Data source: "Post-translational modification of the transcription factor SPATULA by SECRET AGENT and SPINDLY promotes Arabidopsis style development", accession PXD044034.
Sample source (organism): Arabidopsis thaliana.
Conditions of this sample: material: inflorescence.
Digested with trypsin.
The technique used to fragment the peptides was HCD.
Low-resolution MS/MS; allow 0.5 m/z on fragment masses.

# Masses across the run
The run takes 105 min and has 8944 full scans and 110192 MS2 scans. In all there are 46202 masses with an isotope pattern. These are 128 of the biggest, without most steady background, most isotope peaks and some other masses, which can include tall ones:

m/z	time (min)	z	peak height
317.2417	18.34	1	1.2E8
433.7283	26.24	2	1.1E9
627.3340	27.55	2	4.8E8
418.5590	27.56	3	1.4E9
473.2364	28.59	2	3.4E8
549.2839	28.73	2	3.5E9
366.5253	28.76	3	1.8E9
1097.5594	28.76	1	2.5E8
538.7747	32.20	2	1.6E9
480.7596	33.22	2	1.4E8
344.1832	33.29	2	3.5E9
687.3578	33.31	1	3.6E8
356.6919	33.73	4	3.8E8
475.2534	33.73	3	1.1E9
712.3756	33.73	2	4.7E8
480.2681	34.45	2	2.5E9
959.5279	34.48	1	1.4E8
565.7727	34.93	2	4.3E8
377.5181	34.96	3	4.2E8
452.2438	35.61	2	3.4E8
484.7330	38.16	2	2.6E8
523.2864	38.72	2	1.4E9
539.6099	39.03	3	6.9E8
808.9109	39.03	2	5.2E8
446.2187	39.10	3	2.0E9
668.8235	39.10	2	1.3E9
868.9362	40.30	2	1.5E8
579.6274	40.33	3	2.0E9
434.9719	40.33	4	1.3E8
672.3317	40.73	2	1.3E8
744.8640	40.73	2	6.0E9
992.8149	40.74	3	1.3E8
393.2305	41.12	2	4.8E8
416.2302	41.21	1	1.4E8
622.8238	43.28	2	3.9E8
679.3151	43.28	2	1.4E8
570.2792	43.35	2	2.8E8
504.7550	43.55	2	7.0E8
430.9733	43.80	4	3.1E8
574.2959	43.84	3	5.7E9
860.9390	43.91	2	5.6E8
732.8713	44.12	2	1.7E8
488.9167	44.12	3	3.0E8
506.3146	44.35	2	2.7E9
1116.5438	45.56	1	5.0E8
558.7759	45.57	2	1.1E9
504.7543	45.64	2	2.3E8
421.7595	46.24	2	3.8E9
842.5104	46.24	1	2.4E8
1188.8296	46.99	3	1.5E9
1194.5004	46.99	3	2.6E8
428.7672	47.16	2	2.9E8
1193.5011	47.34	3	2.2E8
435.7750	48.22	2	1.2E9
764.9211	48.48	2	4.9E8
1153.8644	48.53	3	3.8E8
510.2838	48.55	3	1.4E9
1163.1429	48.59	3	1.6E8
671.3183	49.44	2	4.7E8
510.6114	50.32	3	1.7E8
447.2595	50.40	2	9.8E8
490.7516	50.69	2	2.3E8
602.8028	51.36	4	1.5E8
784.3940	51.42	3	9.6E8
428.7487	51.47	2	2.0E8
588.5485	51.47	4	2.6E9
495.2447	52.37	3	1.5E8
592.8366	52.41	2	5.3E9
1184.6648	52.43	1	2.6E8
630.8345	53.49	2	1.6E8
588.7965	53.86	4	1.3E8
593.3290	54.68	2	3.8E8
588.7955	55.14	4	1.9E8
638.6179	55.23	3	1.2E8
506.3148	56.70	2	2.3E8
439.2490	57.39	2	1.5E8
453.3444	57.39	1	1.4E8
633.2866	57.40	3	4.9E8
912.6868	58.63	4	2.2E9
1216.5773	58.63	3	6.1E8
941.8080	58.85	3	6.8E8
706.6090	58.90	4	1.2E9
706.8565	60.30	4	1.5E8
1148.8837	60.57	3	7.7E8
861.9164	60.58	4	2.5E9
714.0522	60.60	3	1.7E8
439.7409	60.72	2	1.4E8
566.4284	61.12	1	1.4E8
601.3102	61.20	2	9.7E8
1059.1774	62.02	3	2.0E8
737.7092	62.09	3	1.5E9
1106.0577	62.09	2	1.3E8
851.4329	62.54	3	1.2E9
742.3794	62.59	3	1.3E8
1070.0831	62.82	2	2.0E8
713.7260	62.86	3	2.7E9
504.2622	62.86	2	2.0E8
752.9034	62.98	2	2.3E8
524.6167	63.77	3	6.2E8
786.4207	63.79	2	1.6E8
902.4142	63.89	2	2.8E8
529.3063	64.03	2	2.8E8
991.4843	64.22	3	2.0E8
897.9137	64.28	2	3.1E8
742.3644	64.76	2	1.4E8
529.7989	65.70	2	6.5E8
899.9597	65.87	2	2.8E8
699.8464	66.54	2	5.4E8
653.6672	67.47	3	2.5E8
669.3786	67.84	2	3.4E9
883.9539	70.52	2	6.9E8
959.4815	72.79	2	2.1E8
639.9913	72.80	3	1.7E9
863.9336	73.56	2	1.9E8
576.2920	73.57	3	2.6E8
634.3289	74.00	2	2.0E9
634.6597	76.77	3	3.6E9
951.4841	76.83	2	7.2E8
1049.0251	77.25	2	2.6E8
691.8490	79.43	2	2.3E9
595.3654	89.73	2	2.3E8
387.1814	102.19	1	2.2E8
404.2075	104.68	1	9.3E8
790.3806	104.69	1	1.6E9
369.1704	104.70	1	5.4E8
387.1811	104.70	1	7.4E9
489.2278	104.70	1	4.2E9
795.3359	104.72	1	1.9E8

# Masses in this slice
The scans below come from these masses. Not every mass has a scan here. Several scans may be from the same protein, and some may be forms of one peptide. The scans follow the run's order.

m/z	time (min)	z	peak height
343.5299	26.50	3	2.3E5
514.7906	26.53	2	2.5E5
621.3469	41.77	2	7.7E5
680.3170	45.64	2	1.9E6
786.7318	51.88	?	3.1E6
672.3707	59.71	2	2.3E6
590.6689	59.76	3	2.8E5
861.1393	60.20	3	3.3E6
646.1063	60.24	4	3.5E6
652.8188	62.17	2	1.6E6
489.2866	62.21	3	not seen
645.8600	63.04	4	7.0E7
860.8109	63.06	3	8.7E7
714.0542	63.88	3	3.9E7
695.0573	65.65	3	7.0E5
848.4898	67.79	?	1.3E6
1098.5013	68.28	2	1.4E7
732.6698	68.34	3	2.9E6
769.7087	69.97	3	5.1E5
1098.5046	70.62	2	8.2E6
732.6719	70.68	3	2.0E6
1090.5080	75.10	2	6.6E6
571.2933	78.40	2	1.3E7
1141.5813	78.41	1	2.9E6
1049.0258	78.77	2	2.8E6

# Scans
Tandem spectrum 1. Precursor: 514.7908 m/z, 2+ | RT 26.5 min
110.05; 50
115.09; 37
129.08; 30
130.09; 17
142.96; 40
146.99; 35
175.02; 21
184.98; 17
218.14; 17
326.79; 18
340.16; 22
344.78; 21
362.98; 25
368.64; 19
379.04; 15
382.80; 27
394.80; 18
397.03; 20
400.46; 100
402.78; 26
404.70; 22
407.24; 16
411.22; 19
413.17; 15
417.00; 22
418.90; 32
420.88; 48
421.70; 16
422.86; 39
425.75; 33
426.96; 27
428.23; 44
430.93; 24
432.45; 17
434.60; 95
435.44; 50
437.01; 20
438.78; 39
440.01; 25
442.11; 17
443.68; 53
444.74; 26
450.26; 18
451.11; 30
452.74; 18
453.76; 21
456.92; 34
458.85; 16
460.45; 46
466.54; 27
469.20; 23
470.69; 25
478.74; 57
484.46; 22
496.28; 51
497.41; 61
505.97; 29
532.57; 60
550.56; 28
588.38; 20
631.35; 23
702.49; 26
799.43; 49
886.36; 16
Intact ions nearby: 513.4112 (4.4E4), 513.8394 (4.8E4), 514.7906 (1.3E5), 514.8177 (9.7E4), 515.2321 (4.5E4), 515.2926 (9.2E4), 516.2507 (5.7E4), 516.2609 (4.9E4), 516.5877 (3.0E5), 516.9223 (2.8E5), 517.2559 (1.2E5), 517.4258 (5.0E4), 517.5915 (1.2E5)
Likeliest peptide: AASPNKELAK
Posterior probability: 0.99
Competing matches: -
Protein: Maltose/maltodextrin-binding periplasmic protein (malE, P0AEX9, Escherichia coli)
Assignments: 146.99 [y_1] | 218.14 [y_2] | 460.45 [y_4] | 588.38 [y_5] | 702.49 [y_6] | 799.43 [y_7] | 400.46 [y_7^2+] | 886.36 [y_8] | 443.68 [y_8^2+] | 142.96 [b_2] | 129.08 [y_1-18] | 115.09 [a_2] | 505.97 [prec-18^2+]

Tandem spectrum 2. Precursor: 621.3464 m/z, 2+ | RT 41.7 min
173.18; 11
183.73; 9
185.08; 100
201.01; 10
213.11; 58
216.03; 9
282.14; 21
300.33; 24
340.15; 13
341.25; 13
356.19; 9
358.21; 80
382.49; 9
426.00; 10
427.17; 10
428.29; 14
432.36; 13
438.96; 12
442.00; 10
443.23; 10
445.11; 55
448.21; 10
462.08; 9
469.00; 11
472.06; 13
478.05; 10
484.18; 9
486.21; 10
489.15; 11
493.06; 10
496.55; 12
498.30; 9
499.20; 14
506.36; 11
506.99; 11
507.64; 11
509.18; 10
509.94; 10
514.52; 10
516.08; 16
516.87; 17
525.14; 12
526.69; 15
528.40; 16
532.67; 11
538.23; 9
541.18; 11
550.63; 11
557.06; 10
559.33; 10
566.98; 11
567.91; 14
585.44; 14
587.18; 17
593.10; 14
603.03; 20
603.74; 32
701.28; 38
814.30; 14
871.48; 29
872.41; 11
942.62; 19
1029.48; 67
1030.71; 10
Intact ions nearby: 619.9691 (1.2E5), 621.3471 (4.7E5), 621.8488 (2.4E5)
Likeliest peptide: VLSAGINAASPNK
Posterior probability: 0.99
Competing matches: -
Protein: Maltose/maltodextrin-binding periplasmic protein (malE, P0AEX9, Escherichia coli)
Assignments: 358.21 [y_3] | 445.11 [y_4] | 516.08 [y_5] | 587.18 [y_6] | 701.28 [y_7] | 814.30 [y_8] | 871.48 [y_9] | 942.62 [y_10] | 1029.48 [y_11] | 213.11 [b_2] | 300.33 [b_3] | 428.29 [b_5] | 541.18 [b_6] | 340.15 [y_3-18] | 499.20 [y_5-17] | 282.14 [b_3-18] | 185.08 [a_2] | 872.41 [y_9 iso1]

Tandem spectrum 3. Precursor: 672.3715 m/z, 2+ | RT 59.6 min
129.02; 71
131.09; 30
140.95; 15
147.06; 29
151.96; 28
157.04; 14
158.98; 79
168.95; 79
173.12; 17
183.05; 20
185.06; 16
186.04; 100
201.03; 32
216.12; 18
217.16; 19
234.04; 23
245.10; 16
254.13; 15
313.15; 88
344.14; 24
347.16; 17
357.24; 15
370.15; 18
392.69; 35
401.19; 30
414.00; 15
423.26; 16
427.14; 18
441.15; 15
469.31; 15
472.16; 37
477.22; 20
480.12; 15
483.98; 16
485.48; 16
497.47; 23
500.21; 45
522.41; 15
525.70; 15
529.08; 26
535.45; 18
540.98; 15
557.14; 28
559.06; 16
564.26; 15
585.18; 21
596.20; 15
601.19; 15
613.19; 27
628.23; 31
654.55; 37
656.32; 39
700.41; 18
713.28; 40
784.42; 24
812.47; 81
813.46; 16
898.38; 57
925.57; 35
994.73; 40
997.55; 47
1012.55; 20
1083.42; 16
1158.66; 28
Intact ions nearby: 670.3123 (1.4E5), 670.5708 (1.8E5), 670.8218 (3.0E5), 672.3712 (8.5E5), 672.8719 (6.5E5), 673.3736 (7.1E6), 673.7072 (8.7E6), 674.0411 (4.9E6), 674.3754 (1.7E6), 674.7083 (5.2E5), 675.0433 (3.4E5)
Likeliest peptide: GQPSKPFVGVLSAG
Posterior probability: 0.90
Competing matches: -
Protein: Maltose/maltodextrin-binding periplasmic protein (malE, P0AEX9, Escherichia coli)
Assignments: 147.06 [y_2] | 234.04 [y_3] | 347.16 [y_4] | 1158.66 [y_12] | 186.04 [b_2] | 370.15 [b_4] | 898.38 [b_9] | 997.55 [b_10] | 129.02 [y_2-18] | 216.12 [y_3-18] | 168.95 [b_2-17]

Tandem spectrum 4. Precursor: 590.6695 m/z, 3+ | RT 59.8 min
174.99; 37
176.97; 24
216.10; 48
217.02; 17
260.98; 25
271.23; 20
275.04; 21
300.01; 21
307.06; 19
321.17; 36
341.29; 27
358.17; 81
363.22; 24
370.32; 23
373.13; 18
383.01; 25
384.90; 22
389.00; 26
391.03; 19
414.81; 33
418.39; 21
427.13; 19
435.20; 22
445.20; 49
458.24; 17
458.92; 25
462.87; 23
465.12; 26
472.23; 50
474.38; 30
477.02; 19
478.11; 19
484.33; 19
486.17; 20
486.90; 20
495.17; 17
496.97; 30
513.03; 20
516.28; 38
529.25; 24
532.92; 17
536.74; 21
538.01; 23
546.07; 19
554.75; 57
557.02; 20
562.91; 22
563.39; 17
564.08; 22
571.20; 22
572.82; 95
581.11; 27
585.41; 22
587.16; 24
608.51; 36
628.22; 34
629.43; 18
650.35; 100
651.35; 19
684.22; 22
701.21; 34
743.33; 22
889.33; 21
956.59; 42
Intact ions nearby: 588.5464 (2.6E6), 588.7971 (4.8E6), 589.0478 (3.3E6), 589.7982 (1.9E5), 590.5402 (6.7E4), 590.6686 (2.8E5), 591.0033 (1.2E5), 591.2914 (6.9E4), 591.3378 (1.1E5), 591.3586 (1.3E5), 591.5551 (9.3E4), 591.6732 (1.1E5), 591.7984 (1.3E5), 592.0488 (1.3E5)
Relative to scan 2, the neutral mass is about 528.31 Da heavier. Recurring here: scan 2's y_3, y_4, y_5, y_6 and y_7. Moved by the same mass: that scan's b_5 to 956.59 (b_10 here).
Likeliest peptide: KPFVGVLSAGINAASPNK
Posterior probability: 0.99
Competing matches: -
Protein: Maltose/maltodextrin-binding periplasmic protein (malE, P0AEX9, Escherichia coli)
Assignments: 260.98 [y_2] | 358.17 [y_3] | 445.20 [y_4] | 516.28 [y_5] | 587.16 [y_6] | 701.21 [y_7] | 650.35 [y_14^2+] | 373.13 [b_3] | 529.25 [b_5] | 414.81 [b_8^2+] | 956.59 [b_10] | 427.13 [y_4-18 or y_9-18^2+] | 472.23 [b_4 or y_10^2+] | 628.22 [b_6 or b_13^2+]

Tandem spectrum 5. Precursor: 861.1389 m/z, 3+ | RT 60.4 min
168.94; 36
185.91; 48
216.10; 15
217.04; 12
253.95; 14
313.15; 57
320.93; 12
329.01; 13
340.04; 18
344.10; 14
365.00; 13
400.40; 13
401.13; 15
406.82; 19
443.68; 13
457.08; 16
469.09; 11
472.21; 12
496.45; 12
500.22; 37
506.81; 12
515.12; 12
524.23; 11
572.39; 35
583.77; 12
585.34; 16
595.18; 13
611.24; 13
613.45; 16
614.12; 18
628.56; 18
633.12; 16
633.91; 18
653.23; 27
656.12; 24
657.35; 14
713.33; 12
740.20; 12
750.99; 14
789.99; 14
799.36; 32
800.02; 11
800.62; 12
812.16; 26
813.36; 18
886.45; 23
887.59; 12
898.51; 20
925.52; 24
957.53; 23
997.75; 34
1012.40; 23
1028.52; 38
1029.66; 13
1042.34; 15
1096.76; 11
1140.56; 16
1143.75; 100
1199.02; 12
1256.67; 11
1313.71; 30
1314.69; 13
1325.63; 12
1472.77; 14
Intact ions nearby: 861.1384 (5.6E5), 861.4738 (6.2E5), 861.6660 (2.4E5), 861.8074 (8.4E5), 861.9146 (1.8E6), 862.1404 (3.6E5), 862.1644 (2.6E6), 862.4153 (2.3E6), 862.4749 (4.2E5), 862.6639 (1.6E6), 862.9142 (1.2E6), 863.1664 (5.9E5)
Relative to scan 1, this peptide measures about 1552.83 Da heavier. Recurring here: scan 1's y_7, y_7^2+ and y_8.
Likeliest peptide: GQPSKPFVGVLSAGIN[+0.9840]AASPNKELAK
Posterior probability: 0.85
Competing matches: -
Protein: Maltose/maltodextrin-binding periplasmic protein (malE, P0AEX9, Escherichia coli)
Assignments: 799.36 [y_7] | 400.40 [y_7^2+] | 886.45 [y_8] | 957.53 [y_9] | 1028.52 [y_10] | 1143.75 [y_11] | 572.39 [y_11^2+] | 1256.67 [y_12] | 1313.71 [y_13] | 614.12 [y_19^3+] | 1199.02 [y_24^2+] | 898.51 [b_9] | 1325.63 [b_14] | 997.75 [b_21^2+] | 313.15 [y_3-18] | 185.91 [b_2 or b_4^2+] | 887.59 [y_8 iso1] | 1029.66 [y_10 iso1] | 1314.69 [y_13 iso1]

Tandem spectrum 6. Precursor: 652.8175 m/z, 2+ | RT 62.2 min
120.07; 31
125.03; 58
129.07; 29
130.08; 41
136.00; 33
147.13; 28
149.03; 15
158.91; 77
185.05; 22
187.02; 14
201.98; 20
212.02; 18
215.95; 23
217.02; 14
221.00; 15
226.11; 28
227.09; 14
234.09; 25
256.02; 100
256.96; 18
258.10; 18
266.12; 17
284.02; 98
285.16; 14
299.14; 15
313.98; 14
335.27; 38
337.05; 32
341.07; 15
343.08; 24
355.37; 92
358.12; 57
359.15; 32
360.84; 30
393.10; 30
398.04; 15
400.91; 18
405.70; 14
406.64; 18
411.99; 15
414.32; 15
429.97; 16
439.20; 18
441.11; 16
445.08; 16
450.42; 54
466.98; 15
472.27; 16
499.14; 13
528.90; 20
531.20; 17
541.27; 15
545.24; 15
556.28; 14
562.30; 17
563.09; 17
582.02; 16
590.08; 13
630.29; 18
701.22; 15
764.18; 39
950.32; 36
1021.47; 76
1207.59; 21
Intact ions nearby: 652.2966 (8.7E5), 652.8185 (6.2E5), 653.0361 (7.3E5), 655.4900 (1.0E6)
Likeliest peptide: PWAWSNIDTSK
Posterior probability: 0.99
Competing matches: -
Protein: Maltose/maltodextrin-binding periplasmic protein (malE, P0AEX9, Escherichia coli)
Assignments: 147.13 [y_1] | 234.09 [y_2] | 335.27 [y_3] | 450.42 [y_4] | 563.09 [y_5] | 764.18 [y_7] | 950.32 [y_8] | 1021.47 [y_9] | 1207.59 [y_10] | 284.02 [b_2] | 355.37 [b_3] | 541.27 [b_4] | 129.07 [y_1-18] | 545.24 [y_5-18] | 266.12 [b_2-18] | 337.05 [b_3-18] | 256.02 [a_2] | 158.91 [immonium W]

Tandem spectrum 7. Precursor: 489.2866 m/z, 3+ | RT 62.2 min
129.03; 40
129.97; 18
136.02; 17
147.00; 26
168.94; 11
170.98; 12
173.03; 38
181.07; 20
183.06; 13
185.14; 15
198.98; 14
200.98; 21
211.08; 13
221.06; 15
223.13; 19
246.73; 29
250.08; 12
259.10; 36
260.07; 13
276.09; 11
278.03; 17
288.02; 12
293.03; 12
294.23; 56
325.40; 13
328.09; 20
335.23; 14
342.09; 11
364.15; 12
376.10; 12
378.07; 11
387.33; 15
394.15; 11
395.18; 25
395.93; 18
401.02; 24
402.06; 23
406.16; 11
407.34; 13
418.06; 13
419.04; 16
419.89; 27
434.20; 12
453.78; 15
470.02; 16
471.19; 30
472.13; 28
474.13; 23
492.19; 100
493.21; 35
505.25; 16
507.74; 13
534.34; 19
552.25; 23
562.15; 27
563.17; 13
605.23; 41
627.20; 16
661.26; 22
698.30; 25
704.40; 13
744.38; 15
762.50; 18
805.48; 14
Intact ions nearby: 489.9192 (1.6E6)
Likeliest peptide: KVNYGVTVLPTFK
Posterior probability: 0.99
Competing matches: -
Protein: Maltose/maltodextrin-binding periplasmic protein (malE, P0AEX9, Escherichia coli)
Assignments: 147.00 [y_1] | 294.23 [y_2] | 395.18 [y_3] | 492.19 [y_4] | 246.73 [y_4^2+] | 605.23 [y_5] | 704.40 [y_6] | 805.48 [y_7] | 342.09 [b_3] | 505.25 [b_4] | 562.15 [b_5] | 661.26 [b_6] | 129.03 [y_1-18] | 276.09 [y_2-18] | 378.07 [y_3-17] | 474.13 [y_4-18] | 211.08 [b_2-17] | 136.02 [immonium Y] | 493.21 [y_4 iso1] | 563.17 [b_5 iso1]

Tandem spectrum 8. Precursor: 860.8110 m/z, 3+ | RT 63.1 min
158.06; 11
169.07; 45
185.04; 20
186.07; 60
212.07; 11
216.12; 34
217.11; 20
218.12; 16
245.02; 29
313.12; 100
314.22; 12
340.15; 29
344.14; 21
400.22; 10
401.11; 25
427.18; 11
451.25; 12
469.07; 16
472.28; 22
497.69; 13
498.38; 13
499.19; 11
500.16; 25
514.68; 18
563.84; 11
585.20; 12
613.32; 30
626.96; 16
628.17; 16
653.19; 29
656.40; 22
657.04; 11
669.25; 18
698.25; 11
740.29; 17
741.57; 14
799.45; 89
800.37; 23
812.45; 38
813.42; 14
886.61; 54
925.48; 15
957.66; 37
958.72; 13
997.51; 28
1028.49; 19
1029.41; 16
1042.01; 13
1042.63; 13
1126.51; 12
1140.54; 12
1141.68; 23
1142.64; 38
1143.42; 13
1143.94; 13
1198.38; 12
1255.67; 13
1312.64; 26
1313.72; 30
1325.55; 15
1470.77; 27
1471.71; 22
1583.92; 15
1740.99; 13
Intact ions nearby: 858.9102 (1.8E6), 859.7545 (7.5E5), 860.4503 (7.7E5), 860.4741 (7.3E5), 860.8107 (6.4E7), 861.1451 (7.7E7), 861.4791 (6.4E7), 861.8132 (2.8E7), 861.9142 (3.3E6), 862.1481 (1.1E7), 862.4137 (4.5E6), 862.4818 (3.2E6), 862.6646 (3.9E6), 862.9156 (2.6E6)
Compared with scan 5, this peptide measures about 0.98 Da lighter. Recurring here: scan 5's y_7, y_7^2+, y_8, y_9 and y_10.
Likeliest peptide: GQPSKPFVGVLSAGINAASPNKELAK
Posterior probability: 0.90
Competing matches: -
Protein: Maltose/maltodextrin-binding periplasmic protein (malE, P0AEX9, Escherichia coli)
Assignments: 218.12 [y_2] | 799.45 [y_7] | 400.22 [y_7^2+] | 886.61 [y_8] | 957.66 [y_9] | 1028.49 [y_10] | 514.68 [y_10^2+] | 1142.64 [y_11] | 1255.67 [y_12] | 1312.64 [y_13] | 657.04 [y_13^2+] | 1470.77 [y_15] | 1583.92 [y_16] | 1042.01 [y_21^2+] | 1198.38 [y_24^2+] | 186.07 [b_2] | 498.38 [b_5] | 997.51 [b_10] | 812.45 [b_17^2+] | 313.12 [y_3-18] | 169.07 [b_2-17] | 158.06 [a_2] | 800.37 [y_7 iso1] | 958.72 [y_9 iso1] | 1029.41 [y_10 iso1] | 1471.71 [y_15 iso1]

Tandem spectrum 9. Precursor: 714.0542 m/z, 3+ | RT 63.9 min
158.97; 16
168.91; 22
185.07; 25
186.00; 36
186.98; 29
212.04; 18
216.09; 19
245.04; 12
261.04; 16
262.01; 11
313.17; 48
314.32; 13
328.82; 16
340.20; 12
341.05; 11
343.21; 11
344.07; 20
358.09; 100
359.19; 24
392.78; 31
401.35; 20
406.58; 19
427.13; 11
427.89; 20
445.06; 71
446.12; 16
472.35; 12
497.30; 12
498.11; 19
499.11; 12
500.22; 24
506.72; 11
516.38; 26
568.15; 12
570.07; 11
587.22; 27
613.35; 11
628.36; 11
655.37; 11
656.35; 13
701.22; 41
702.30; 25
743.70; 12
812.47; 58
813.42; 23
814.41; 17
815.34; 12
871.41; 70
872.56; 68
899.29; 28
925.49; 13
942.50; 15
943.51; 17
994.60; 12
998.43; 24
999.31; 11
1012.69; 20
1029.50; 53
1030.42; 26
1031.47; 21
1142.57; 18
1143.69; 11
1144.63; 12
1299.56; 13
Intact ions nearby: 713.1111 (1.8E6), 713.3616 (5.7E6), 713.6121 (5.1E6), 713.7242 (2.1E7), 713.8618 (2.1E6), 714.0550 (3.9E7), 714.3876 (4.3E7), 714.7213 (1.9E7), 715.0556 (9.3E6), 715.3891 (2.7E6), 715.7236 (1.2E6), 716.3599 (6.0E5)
Against scan 5, this peptide measures about 441.25 Da lighter. Moved by the same mass: scan 5's y_7 to 358.09 (y_3 here), y_8 to 445.06 (y_4 here), y_10 to 587.22 (y_6 here).
Likeliest peptide: GQ[+0.9840]PSKPFVGVLSAGINAASPNK
Posterior probability: 0.55
Competing matches: -
Protein: Maltose/maltodextrin-binding periplasmic protein (malE, P0AEX9, Escherichia coli), if the peptide is right
Assignments: 261.04 [y_2] | 358.09 [y_3] | 445.06 [y_4] | 587.22 [y_6] | 701.22 [y_7] | 871.41 [y_9] | 942.50 [y_10] | 1029.50 [y_11] | 1142.57 [y_12] | 186.00 [b_4^2+] | 899.29 [b_9] | 998.43 [b_10] | 427.13 [y_4-18] | 168.91 [b_2-18] | 158.97 [a_2] | 812.47 [y_17-18^2+ or b_17^2+] | 359.19 [y_3 iso1] | 446.12 [y_4 iso1] | 999.31 [b_10 iso1] | 1030.42 [y_11 iso1] | 1143.69 [y_12 iso1]

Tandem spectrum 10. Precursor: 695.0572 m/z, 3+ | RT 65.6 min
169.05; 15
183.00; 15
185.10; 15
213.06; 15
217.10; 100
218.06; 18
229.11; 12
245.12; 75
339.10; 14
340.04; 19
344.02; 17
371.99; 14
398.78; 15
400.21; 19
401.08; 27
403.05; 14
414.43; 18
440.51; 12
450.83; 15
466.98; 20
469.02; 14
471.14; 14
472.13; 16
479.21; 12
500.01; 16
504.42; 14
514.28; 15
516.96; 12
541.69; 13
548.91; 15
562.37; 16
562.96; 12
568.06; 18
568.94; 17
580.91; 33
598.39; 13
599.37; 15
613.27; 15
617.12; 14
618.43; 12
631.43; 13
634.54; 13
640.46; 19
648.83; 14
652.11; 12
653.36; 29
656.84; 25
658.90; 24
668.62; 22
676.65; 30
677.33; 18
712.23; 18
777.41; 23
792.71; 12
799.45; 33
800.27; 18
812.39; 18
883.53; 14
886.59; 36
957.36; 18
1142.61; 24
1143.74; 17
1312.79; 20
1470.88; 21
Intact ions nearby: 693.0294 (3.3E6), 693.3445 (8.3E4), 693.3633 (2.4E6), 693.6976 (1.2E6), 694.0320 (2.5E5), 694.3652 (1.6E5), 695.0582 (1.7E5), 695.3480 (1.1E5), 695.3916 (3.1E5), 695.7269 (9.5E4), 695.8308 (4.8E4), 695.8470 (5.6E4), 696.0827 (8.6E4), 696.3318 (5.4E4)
Relative to scan 8, this peptide measures about 497.26 Da lighter. Shared peaks include scan 8's y_7, y_8, y_9, y_11, y_13, y_13^2+ and y_15.
Likeliest peptide: PFVGVLSAGINAASPNKELAK
Posterior probability: 0.99
Competing matches: -
Protein: Maltose/maltodextrin-binding periplasmic protein (malE, P0AEX9, Escherichia coli)
Assignments: 799.45 [y_7] | 886.59 [y_8] | 957.36 [y_9] | 1142.61 [y_11] | 1312.79 [y_13] | 656.84 [y_13^2+] | 1470.88 [y_15] | 792.71 [y_16^2+] | 580.91 [y_18^3+] | 245.12 [b_2] | 401.08 [b_4] | 613.27 [b_6] | 471.14 [b_10^2+] | 599.37 [b_13^2+] | 812.39 [b_17^2+] | 562.96 [y_11-18^2+] | 217.10 [a_2] | 800.27 [y_7 iso1] | 1143.74 [y_11 iso1]

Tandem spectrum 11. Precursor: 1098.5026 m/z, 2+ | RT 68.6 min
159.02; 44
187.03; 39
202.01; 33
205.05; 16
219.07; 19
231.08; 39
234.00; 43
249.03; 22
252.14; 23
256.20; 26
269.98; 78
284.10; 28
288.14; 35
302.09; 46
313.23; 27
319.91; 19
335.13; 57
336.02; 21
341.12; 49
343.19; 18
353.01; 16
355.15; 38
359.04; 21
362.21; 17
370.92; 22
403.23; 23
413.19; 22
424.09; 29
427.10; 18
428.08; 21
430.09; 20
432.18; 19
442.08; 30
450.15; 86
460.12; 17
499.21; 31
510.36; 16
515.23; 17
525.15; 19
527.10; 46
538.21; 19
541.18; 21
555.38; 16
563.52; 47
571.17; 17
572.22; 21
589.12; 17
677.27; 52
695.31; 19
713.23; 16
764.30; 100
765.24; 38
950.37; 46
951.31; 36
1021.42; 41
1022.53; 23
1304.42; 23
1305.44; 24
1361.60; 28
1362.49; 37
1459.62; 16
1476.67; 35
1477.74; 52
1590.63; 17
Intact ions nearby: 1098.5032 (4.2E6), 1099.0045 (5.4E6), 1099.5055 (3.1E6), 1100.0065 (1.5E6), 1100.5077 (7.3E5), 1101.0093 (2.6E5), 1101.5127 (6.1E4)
Compared with scan 6, the neutral mass is about 891.37 Da heavier. The peaks in common include that scan's y_2, y_3, y_4, y_7, y_8 and y_9.
Likeliest peptide: GETAM[+15.9949]TIN[+0.9840]GPWAWSNIDTSK
Posterior probability: 0.95
Competing matches: -
Protein: Maltose/maltodextrin-binding periplasmic protein (malE, P0AEX9, Escherichia coli)
Assignments: 234.00 [y_2] | 335.13 [y_3] | 450.15 [y_4] | 677.27 [y_6] | 764.30 [y_7] | 950.37 [y_8] | 1021.42 [y_9] | 1304.42 [y_11] | 1361.60 [y_12] | 1476.67 [y_13] | 187.03 [b_2] | 288.14 [b_3] | 359.04 [b_4] | 432.18 [y_4-18] | 1459.62 [y_13-17] | 269.98 [b_3-18] | 341.12 [b_4-18] | 589.12 [b_6-18] | 765.24 [y_7 iso1] | 951.31 [y_8 iso1] | 1022.53 [y_9 iso1]

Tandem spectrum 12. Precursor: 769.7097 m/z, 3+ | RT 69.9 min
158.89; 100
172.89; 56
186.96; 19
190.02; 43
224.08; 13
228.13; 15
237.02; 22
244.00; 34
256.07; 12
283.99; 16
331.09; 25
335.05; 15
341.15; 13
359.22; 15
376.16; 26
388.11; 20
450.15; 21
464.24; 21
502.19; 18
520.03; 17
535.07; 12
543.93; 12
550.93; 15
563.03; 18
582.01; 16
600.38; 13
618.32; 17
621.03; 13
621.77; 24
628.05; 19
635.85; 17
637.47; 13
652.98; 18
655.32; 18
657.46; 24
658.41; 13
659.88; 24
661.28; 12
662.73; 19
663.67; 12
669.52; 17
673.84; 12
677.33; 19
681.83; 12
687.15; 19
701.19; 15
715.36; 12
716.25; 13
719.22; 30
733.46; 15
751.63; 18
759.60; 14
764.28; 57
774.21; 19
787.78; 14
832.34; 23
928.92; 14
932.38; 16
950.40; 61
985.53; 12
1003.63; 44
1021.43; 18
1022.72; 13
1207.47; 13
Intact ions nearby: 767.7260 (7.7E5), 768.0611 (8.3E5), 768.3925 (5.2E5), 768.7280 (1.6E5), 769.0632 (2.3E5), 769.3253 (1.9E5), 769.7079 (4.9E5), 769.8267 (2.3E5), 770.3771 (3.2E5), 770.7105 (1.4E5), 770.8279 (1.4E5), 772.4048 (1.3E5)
Relative to scan 6, the neutral mass is about 1002.49 Da heavier. Recurring here: scan 6's y_3, y_4, y_7, y_8, y_9 and y_10.
Likeliest peptide: KGETAMTINGPWAWSNIDTSK
Posterior probability: 0.99
Competing matches: -
Protein: Maltose/maltodextrin-binding periplasmic protein (malE, P0AEX9, Escherichia coli)
Assignments: 335.05 [y_3] | 450.15 [y_4] | 677.33 [y_6] | 764.28 [y_7] | 950.40 [y_8] | 1021.43 [y_9] | 1207.47 [y_10] | 652.98 [y_11^2+] | 244.00 [b_5^2+] | 618.32 [b_6] | 719.22 [b_7] | 832.34 [b_8] | 502.19 [b_10^2+] | 550.93 [b_11^2+] | 932.38 [y_8-18] | 158.89 [immonium W]

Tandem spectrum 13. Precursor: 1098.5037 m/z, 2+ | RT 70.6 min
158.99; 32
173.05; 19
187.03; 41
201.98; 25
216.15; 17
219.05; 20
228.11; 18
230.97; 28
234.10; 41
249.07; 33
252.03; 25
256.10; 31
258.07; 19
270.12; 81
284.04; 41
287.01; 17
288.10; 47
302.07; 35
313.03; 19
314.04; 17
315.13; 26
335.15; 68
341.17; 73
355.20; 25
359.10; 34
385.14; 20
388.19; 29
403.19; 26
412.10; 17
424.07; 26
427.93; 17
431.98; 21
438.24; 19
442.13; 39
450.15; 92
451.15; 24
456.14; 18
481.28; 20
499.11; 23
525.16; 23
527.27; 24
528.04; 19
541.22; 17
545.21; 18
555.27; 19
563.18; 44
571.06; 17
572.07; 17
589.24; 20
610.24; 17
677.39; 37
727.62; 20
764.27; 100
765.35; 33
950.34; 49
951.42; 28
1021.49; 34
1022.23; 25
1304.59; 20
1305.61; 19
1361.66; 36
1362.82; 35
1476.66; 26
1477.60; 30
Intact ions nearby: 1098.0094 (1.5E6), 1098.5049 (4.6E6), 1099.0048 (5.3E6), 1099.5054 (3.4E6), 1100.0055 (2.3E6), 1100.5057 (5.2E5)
Same precursor as scan 11, but 2 min later. The peaks in common include that scan's y_4, y_6, y_7, y_8, y_9, y_11, y_12 and y_13.
Likeliest peptide: GETAM[+15.9949]TIN[+0.9840]GPWAWSNIDTSK
Posterior probability: 0.98
Competing matches: -
Protein: Maltose/maltodextrin-binding periplasmic protein (malE, P0AEX9, Escherichia coli)
Assignments: 234.10 [y_2] | 335.15 [y_3] | 450.15 [y_4] | 563.18 [y_5] | 677.39 [y_6] | 764.27 [y_7] | 950.34 [y_8] | 1021.49 [y_9] | 1304.59 [y_11] | 1361.66 [y_12] | 1476.66 [y_13] | 187.03 [b_2] | 288.10 [b_3] | 359.10 [b_4] | 216.15 [y_2-18] | 545.21 [y_5-18] | 270.12 [b_3-18] | 341.17 [b_4-18] | 589.24 [b_6-18] | 451.15 [y_4 iso1] | 765.35 [y_7 iso1] | 951.42 [y_8 iso1] | 1305.61 [y_11 iso1] | 1362.82 [y_12 iso1]

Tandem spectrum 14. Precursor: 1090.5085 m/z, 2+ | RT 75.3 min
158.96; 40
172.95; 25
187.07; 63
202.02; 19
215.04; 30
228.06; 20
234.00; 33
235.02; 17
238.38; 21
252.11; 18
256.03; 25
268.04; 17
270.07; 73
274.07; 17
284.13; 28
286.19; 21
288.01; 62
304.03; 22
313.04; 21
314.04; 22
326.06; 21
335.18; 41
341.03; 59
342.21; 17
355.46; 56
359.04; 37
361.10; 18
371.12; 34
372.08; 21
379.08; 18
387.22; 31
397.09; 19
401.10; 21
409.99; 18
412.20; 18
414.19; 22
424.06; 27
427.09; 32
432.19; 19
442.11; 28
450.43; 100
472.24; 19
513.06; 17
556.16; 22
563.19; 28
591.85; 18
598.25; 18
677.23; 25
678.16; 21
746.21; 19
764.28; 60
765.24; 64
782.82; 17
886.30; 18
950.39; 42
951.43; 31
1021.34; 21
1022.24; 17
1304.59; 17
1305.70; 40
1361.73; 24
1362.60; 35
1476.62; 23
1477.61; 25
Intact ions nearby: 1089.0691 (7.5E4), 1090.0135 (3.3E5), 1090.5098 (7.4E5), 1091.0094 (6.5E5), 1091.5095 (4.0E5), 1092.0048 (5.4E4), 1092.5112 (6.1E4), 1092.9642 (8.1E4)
Compared with scan 11, this peptide measures about 15.99 Da lighter. Shared peaks include scan 11's y_2, y_3, y_6, y_7, y_8, y_9, y_11 and y_13.
Likeliest peptide: GETAMTIN[+0.9840]GPWAWSNIDTSK
Posterior probability: 0.90
Competing matches: -
Protein: Maltose/maltodextrin-binding periplasmic protein (malE, P0AEX9, Escherichia coli)
Assignments: 234.00 [y_2] | 335.18 [y_3] | 563.19 [y_5] | 677.23 [y_6] | 764.28 [y_7] | 950.39 [y_8] | 1021.34 [y_9] | 1304.59 [y_11] | 1476.62 [y_13] | 187.07 [b_2] | 288.01 [b_3] | 359.04 [b_4] | 432.19 [y_4-18] | 746.21 [y_7-18] | 270.07 [b_3-18] | 341.03 [b_4-18] | 472.24 [b_5-18] | 951.43 [y_8 iso1] | 1022.24 [y_9 iso1] | 1477.61 [y_13 iso1]

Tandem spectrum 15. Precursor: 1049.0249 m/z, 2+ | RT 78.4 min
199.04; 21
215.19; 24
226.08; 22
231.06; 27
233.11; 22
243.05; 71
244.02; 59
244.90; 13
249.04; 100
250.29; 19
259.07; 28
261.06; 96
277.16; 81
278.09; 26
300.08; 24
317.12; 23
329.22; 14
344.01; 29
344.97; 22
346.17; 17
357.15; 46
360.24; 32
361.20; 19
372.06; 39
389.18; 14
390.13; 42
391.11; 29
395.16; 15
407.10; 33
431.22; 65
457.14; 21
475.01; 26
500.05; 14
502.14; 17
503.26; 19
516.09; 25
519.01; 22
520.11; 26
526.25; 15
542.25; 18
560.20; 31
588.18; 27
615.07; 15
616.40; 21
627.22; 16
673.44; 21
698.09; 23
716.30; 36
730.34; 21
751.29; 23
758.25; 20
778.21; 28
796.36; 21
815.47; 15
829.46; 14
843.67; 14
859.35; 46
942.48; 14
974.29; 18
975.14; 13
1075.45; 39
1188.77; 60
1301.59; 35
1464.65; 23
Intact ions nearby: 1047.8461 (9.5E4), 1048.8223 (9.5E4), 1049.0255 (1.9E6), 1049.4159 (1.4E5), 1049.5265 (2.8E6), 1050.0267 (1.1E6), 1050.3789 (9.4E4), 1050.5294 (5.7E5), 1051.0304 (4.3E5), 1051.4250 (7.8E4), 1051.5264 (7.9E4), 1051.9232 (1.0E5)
Likeliest peptide: EFLENYLLTDEGLEAVNK
Posterior probability: 0.99
Competing matches: -
Protein: Maltose/maltodextrin-binding periplasmic protein (malE, P0AEX9, Escherichia coli)
Assignments: 261.06 [y_2] | 360.24 [y_3] | 431.22 [y_4] | 560.20 [y_5] | 673.44 [y_6] | 730.34 [y_7] | 859.35 [y_8] | 974.29 [y_9] | 1075.45 [y_10] | 1301.59 [y_12] | 1464.65 [y_13] | 277.16 [b_2] | 390.13 [b_3] | 796.36 [b_6] | 243.05 [y_2-18] | 542.25 [y_5-18] | 259.07 [b_2-18] | 372.06 [b_3-18] | 778.21 [b_6-18] | 249.04 [a_2] | 975.14 [y_9 iso1]

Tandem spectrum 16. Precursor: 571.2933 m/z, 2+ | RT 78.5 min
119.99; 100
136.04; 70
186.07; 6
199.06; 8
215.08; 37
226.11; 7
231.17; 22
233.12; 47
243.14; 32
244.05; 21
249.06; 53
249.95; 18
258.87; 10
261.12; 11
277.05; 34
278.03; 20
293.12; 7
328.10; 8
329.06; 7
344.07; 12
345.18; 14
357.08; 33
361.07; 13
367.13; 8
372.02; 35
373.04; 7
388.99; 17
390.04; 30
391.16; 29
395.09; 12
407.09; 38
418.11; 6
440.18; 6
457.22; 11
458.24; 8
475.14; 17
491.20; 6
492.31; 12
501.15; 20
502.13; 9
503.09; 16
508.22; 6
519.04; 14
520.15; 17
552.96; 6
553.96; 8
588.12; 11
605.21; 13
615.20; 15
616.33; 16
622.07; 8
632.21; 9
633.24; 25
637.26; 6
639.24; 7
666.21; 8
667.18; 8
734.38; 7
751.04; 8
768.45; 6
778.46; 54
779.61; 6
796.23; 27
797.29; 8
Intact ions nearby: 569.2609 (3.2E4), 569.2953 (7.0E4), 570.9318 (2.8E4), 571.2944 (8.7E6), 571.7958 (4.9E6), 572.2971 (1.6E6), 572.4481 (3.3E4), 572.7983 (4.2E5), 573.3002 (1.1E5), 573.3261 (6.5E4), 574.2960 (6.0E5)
Against scan 15, the neutral mass is about 955.46 Da lighter. Shared peaks include that scan's b_2, b_3 and b_6.
Likeliest peptide: EFLENYLLT
Posterior probability: 0.99
Competing matches: -
Protein: Maltose/maltodextrin-binding periplasmic protein (malE, P0AEX9, Escherichia coli)
Assignments: 233.12 [y_2] | 277.05 [b_2] | 390.04 [b_3] | 519.04 [b_4] | 633.24 [b_5] | 796.23 [b_6] | 215.08 [y_2-18] | 328.10 [y_3-18] | 734.38 [y_6-18] | 501.15 [b_4-18] | 615.20 [b_5-18] | 249.06 [a_2] | 605.21 [a_5 or y_5-18] | 136.04 [immonium Y] | 502.13 [b_4-18 iso1] | 797.29 [b_6 iso1]

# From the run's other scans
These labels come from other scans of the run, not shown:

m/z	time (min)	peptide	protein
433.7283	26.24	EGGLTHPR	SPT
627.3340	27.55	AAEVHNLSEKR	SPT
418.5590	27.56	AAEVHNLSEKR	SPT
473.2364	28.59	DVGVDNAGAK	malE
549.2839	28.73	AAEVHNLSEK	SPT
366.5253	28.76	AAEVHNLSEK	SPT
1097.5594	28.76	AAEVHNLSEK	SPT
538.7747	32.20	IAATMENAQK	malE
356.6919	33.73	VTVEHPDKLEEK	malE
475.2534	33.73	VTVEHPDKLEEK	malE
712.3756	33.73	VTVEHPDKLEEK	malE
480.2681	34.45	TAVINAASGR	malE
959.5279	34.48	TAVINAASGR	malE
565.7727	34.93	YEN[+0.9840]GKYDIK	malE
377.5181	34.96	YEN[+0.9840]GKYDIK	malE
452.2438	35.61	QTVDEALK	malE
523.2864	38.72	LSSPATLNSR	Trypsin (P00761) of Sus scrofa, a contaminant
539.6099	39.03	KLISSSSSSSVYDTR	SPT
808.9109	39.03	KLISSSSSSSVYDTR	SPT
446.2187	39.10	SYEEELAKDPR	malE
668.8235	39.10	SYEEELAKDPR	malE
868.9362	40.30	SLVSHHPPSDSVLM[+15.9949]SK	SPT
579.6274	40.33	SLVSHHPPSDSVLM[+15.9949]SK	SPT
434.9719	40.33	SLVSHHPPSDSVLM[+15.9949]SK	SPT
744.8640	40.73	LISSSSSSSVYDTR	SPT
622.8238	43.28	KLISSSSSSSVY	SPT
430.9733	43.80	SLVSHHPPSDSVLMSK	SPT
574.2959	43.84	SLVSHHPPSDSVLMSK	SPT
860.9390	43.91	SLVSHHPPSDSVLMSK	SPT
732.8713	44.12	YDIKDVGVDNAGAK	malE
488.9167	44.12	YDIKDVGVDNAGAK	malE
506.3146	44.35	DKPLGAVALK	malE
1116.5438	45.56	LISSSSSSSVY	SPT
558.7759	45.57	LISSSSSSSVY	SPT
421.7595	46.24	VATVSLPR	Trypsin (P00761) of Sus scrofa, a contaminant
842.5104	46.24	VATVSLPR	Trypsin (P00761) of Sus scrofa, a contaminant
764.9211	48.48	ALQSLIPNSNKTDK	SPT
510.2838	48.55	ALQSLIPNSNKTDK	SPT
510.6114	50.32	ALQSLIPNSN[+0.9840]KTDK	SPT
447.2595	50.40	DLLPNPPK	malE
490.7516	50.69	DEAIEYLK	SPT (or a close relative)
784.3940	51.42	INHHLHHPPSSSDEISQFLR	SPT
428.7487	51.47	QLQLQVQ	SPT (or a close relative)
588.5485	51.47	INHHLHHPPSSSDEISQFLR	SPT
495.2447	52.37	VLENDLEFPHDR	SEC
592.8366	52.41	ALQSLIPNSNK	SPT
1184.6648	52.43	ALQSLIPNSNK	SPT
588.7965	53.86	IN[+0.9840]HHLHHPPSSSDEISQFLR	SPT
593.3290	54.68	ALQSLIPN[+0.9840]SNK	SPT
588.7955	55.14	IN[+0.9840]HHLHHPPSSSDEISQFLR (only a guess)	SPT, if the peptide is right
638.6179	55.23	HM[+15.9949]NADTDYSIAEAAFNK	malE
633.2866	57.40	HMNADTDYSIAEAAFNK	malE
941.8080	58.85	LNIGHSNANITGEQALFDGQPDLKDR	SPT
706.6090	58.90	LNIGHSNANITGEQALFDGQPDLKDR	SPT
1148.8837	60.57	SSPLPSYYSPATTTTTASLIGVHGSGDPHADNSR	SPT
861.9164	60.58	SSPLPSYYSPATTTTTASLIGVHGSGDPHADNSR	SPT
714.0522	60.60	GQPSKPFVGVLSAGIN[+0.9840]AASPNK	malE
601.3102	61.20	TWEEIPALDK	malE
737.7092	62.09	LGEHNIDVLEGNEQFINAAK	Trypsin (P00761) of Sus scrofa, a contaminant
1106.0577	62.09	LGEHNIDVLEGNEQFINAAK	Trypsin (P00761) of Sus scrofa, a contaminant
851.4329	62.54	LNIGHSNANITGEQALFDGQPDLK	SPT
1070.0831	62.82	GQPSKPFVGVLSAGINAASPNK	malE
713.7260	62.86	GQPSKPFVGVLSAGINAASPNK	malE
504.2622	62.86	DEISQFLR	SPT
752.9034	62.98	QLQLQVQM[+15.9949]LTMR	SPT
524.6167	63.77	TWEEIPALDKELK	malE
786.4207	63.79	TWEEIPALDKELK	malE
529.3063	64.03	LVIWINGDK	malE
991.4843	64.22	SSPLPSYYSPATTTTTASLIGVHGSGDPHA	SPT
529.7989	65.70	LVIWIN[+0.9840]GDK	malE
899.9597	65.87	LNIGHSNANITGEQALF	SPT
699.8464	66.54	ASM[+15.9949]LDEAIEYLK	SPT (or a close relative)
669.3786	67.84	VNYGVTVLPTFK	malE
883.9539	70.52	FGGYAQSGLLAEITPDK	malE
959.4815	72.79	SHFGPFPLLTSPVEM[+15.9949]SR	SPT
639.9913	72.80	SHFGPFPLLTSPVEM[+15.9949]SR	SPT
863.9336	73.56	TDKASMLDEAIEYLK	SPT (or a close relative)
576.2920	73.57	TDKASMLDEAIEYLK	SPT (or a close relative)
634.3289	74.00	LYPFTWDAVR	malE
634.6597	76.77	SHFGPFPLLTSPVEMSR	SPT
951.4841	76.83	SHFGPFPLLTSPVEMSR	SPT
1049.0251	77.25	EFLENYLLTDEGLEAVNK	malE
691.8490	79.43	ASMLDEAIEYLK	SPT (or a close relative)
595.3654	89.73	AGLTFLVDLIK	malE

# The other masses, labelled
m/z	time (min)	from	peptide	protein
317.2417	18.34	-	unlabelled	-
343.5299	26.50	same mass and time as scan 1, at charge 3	AASPNKELAK	malE
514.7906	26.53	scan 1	AASPNKELAK	malE
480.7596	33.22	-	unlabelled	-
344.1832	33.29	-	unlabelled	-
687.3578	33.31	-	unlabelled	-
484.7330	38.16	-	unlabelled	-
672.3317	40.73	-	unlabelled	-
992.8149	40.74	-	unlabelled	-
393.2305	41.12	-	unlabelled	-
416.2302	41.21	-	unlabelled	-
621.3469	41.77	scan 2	VLSAGINAASPNK	malE
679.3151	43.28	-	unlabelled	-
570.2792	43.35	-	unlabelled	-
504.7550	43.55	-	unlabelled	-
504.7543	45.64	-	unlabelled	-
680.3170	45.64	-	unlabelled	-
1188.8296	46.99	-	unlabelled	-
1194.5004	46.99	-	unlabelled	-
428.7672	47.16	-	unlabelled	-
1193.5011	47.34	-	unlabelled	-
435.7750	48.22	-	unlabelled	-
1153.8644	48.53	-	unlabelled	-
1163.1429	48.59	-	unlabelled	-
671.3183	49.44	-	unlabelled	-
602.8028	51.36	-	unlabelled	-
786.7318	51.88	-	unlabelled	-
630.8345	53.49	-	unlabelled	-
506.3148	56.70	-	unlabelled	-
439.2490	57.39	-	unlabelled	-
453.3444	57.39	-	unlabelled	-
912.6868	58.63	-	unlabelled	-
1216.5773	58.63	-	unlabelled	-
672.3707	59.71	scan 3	GQPSKPFVGVLSAG	malE
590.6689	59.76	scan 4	KPFVGVLSAGINAASPNK	malE
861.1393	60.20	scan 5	GQPSKPFVGVLSAGIN[+0.9840]AASPNKELAK	malE
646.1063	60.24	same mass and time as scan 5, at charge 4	GQPSKPFVGVLSAGIN[+0.9840]AASPNKELAK	malE
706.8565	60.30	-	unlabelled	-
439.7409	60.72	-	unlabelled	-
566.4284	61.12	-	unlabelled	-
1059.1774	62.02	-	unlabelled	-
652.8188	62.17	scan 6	PWAWSNIDTSK	malE
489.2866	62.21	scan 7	KVNYGVTVLPTFK	malE
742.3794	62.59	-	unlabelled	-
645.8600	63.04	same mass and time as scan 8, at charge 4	GQPSKPFVGVLSAGINAASPNKELAK	malE
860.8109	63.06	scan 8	GQPSKPFVGVLSAGINAASPNKELAK	malE
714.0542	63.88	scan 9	GQ[+0.9840]PSKPFVGVLSAGINAASPNK (uncertain)	malE, if the peptide is right
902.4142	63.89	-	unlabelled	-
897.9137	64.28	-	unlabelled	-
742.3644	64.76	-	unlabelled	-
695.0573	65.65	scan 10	PFVGVLSAGINAASPNKELAK	malE
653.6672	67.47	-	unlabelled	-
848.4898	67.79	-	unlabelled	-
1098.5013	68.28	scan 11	GETAM[+15.9949]TIN[+0.9840]GPWAWSNIDTSK	malE
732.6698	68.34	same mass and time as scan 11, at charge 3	GETAM[+15.9949]TIN[+0.9840]GPWAWSNIDTSK	malE
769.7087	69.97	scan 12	KGETAMTINGPWAWSNIDTSK	malE
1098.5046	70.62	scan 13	GETAM[+15.9949]TIN[+0.9840]GPWAWSNIDTSK	malE
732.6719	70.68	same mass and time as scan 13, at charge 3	GETAM[+15.9949]TIN[+0.9840]GPWAWSNIDTSK	malE
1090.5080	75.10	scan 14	GETAMTIN[+0.9840]GPWAWSNIDTSK	malE
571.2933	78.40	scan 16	EFLENYLLT	malE
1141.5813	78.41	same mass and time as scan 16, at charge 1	EFLENYLLT	malE
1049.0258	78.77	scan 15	EFLENYLLTDEGLEAVNK	malE
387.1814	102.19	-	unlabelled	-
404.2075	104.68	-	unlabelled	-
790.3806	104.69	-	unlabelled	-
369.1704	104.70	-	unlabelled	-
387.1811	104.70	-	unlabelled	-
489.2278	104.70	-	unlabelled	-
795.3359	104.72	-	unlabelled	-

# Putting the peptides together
- Scans 1, 2, 3, 4, 5, 6, 7, 8, 10, 11, 12, 13, 14, 15 and 16: 12 peptides of Maltose/maltodextrin-binding periplasmic protein (malE, P0AEX9, Escherichia coli). These scans cover residues 245-321 of its 396 residues. Scan 9 may belong here too.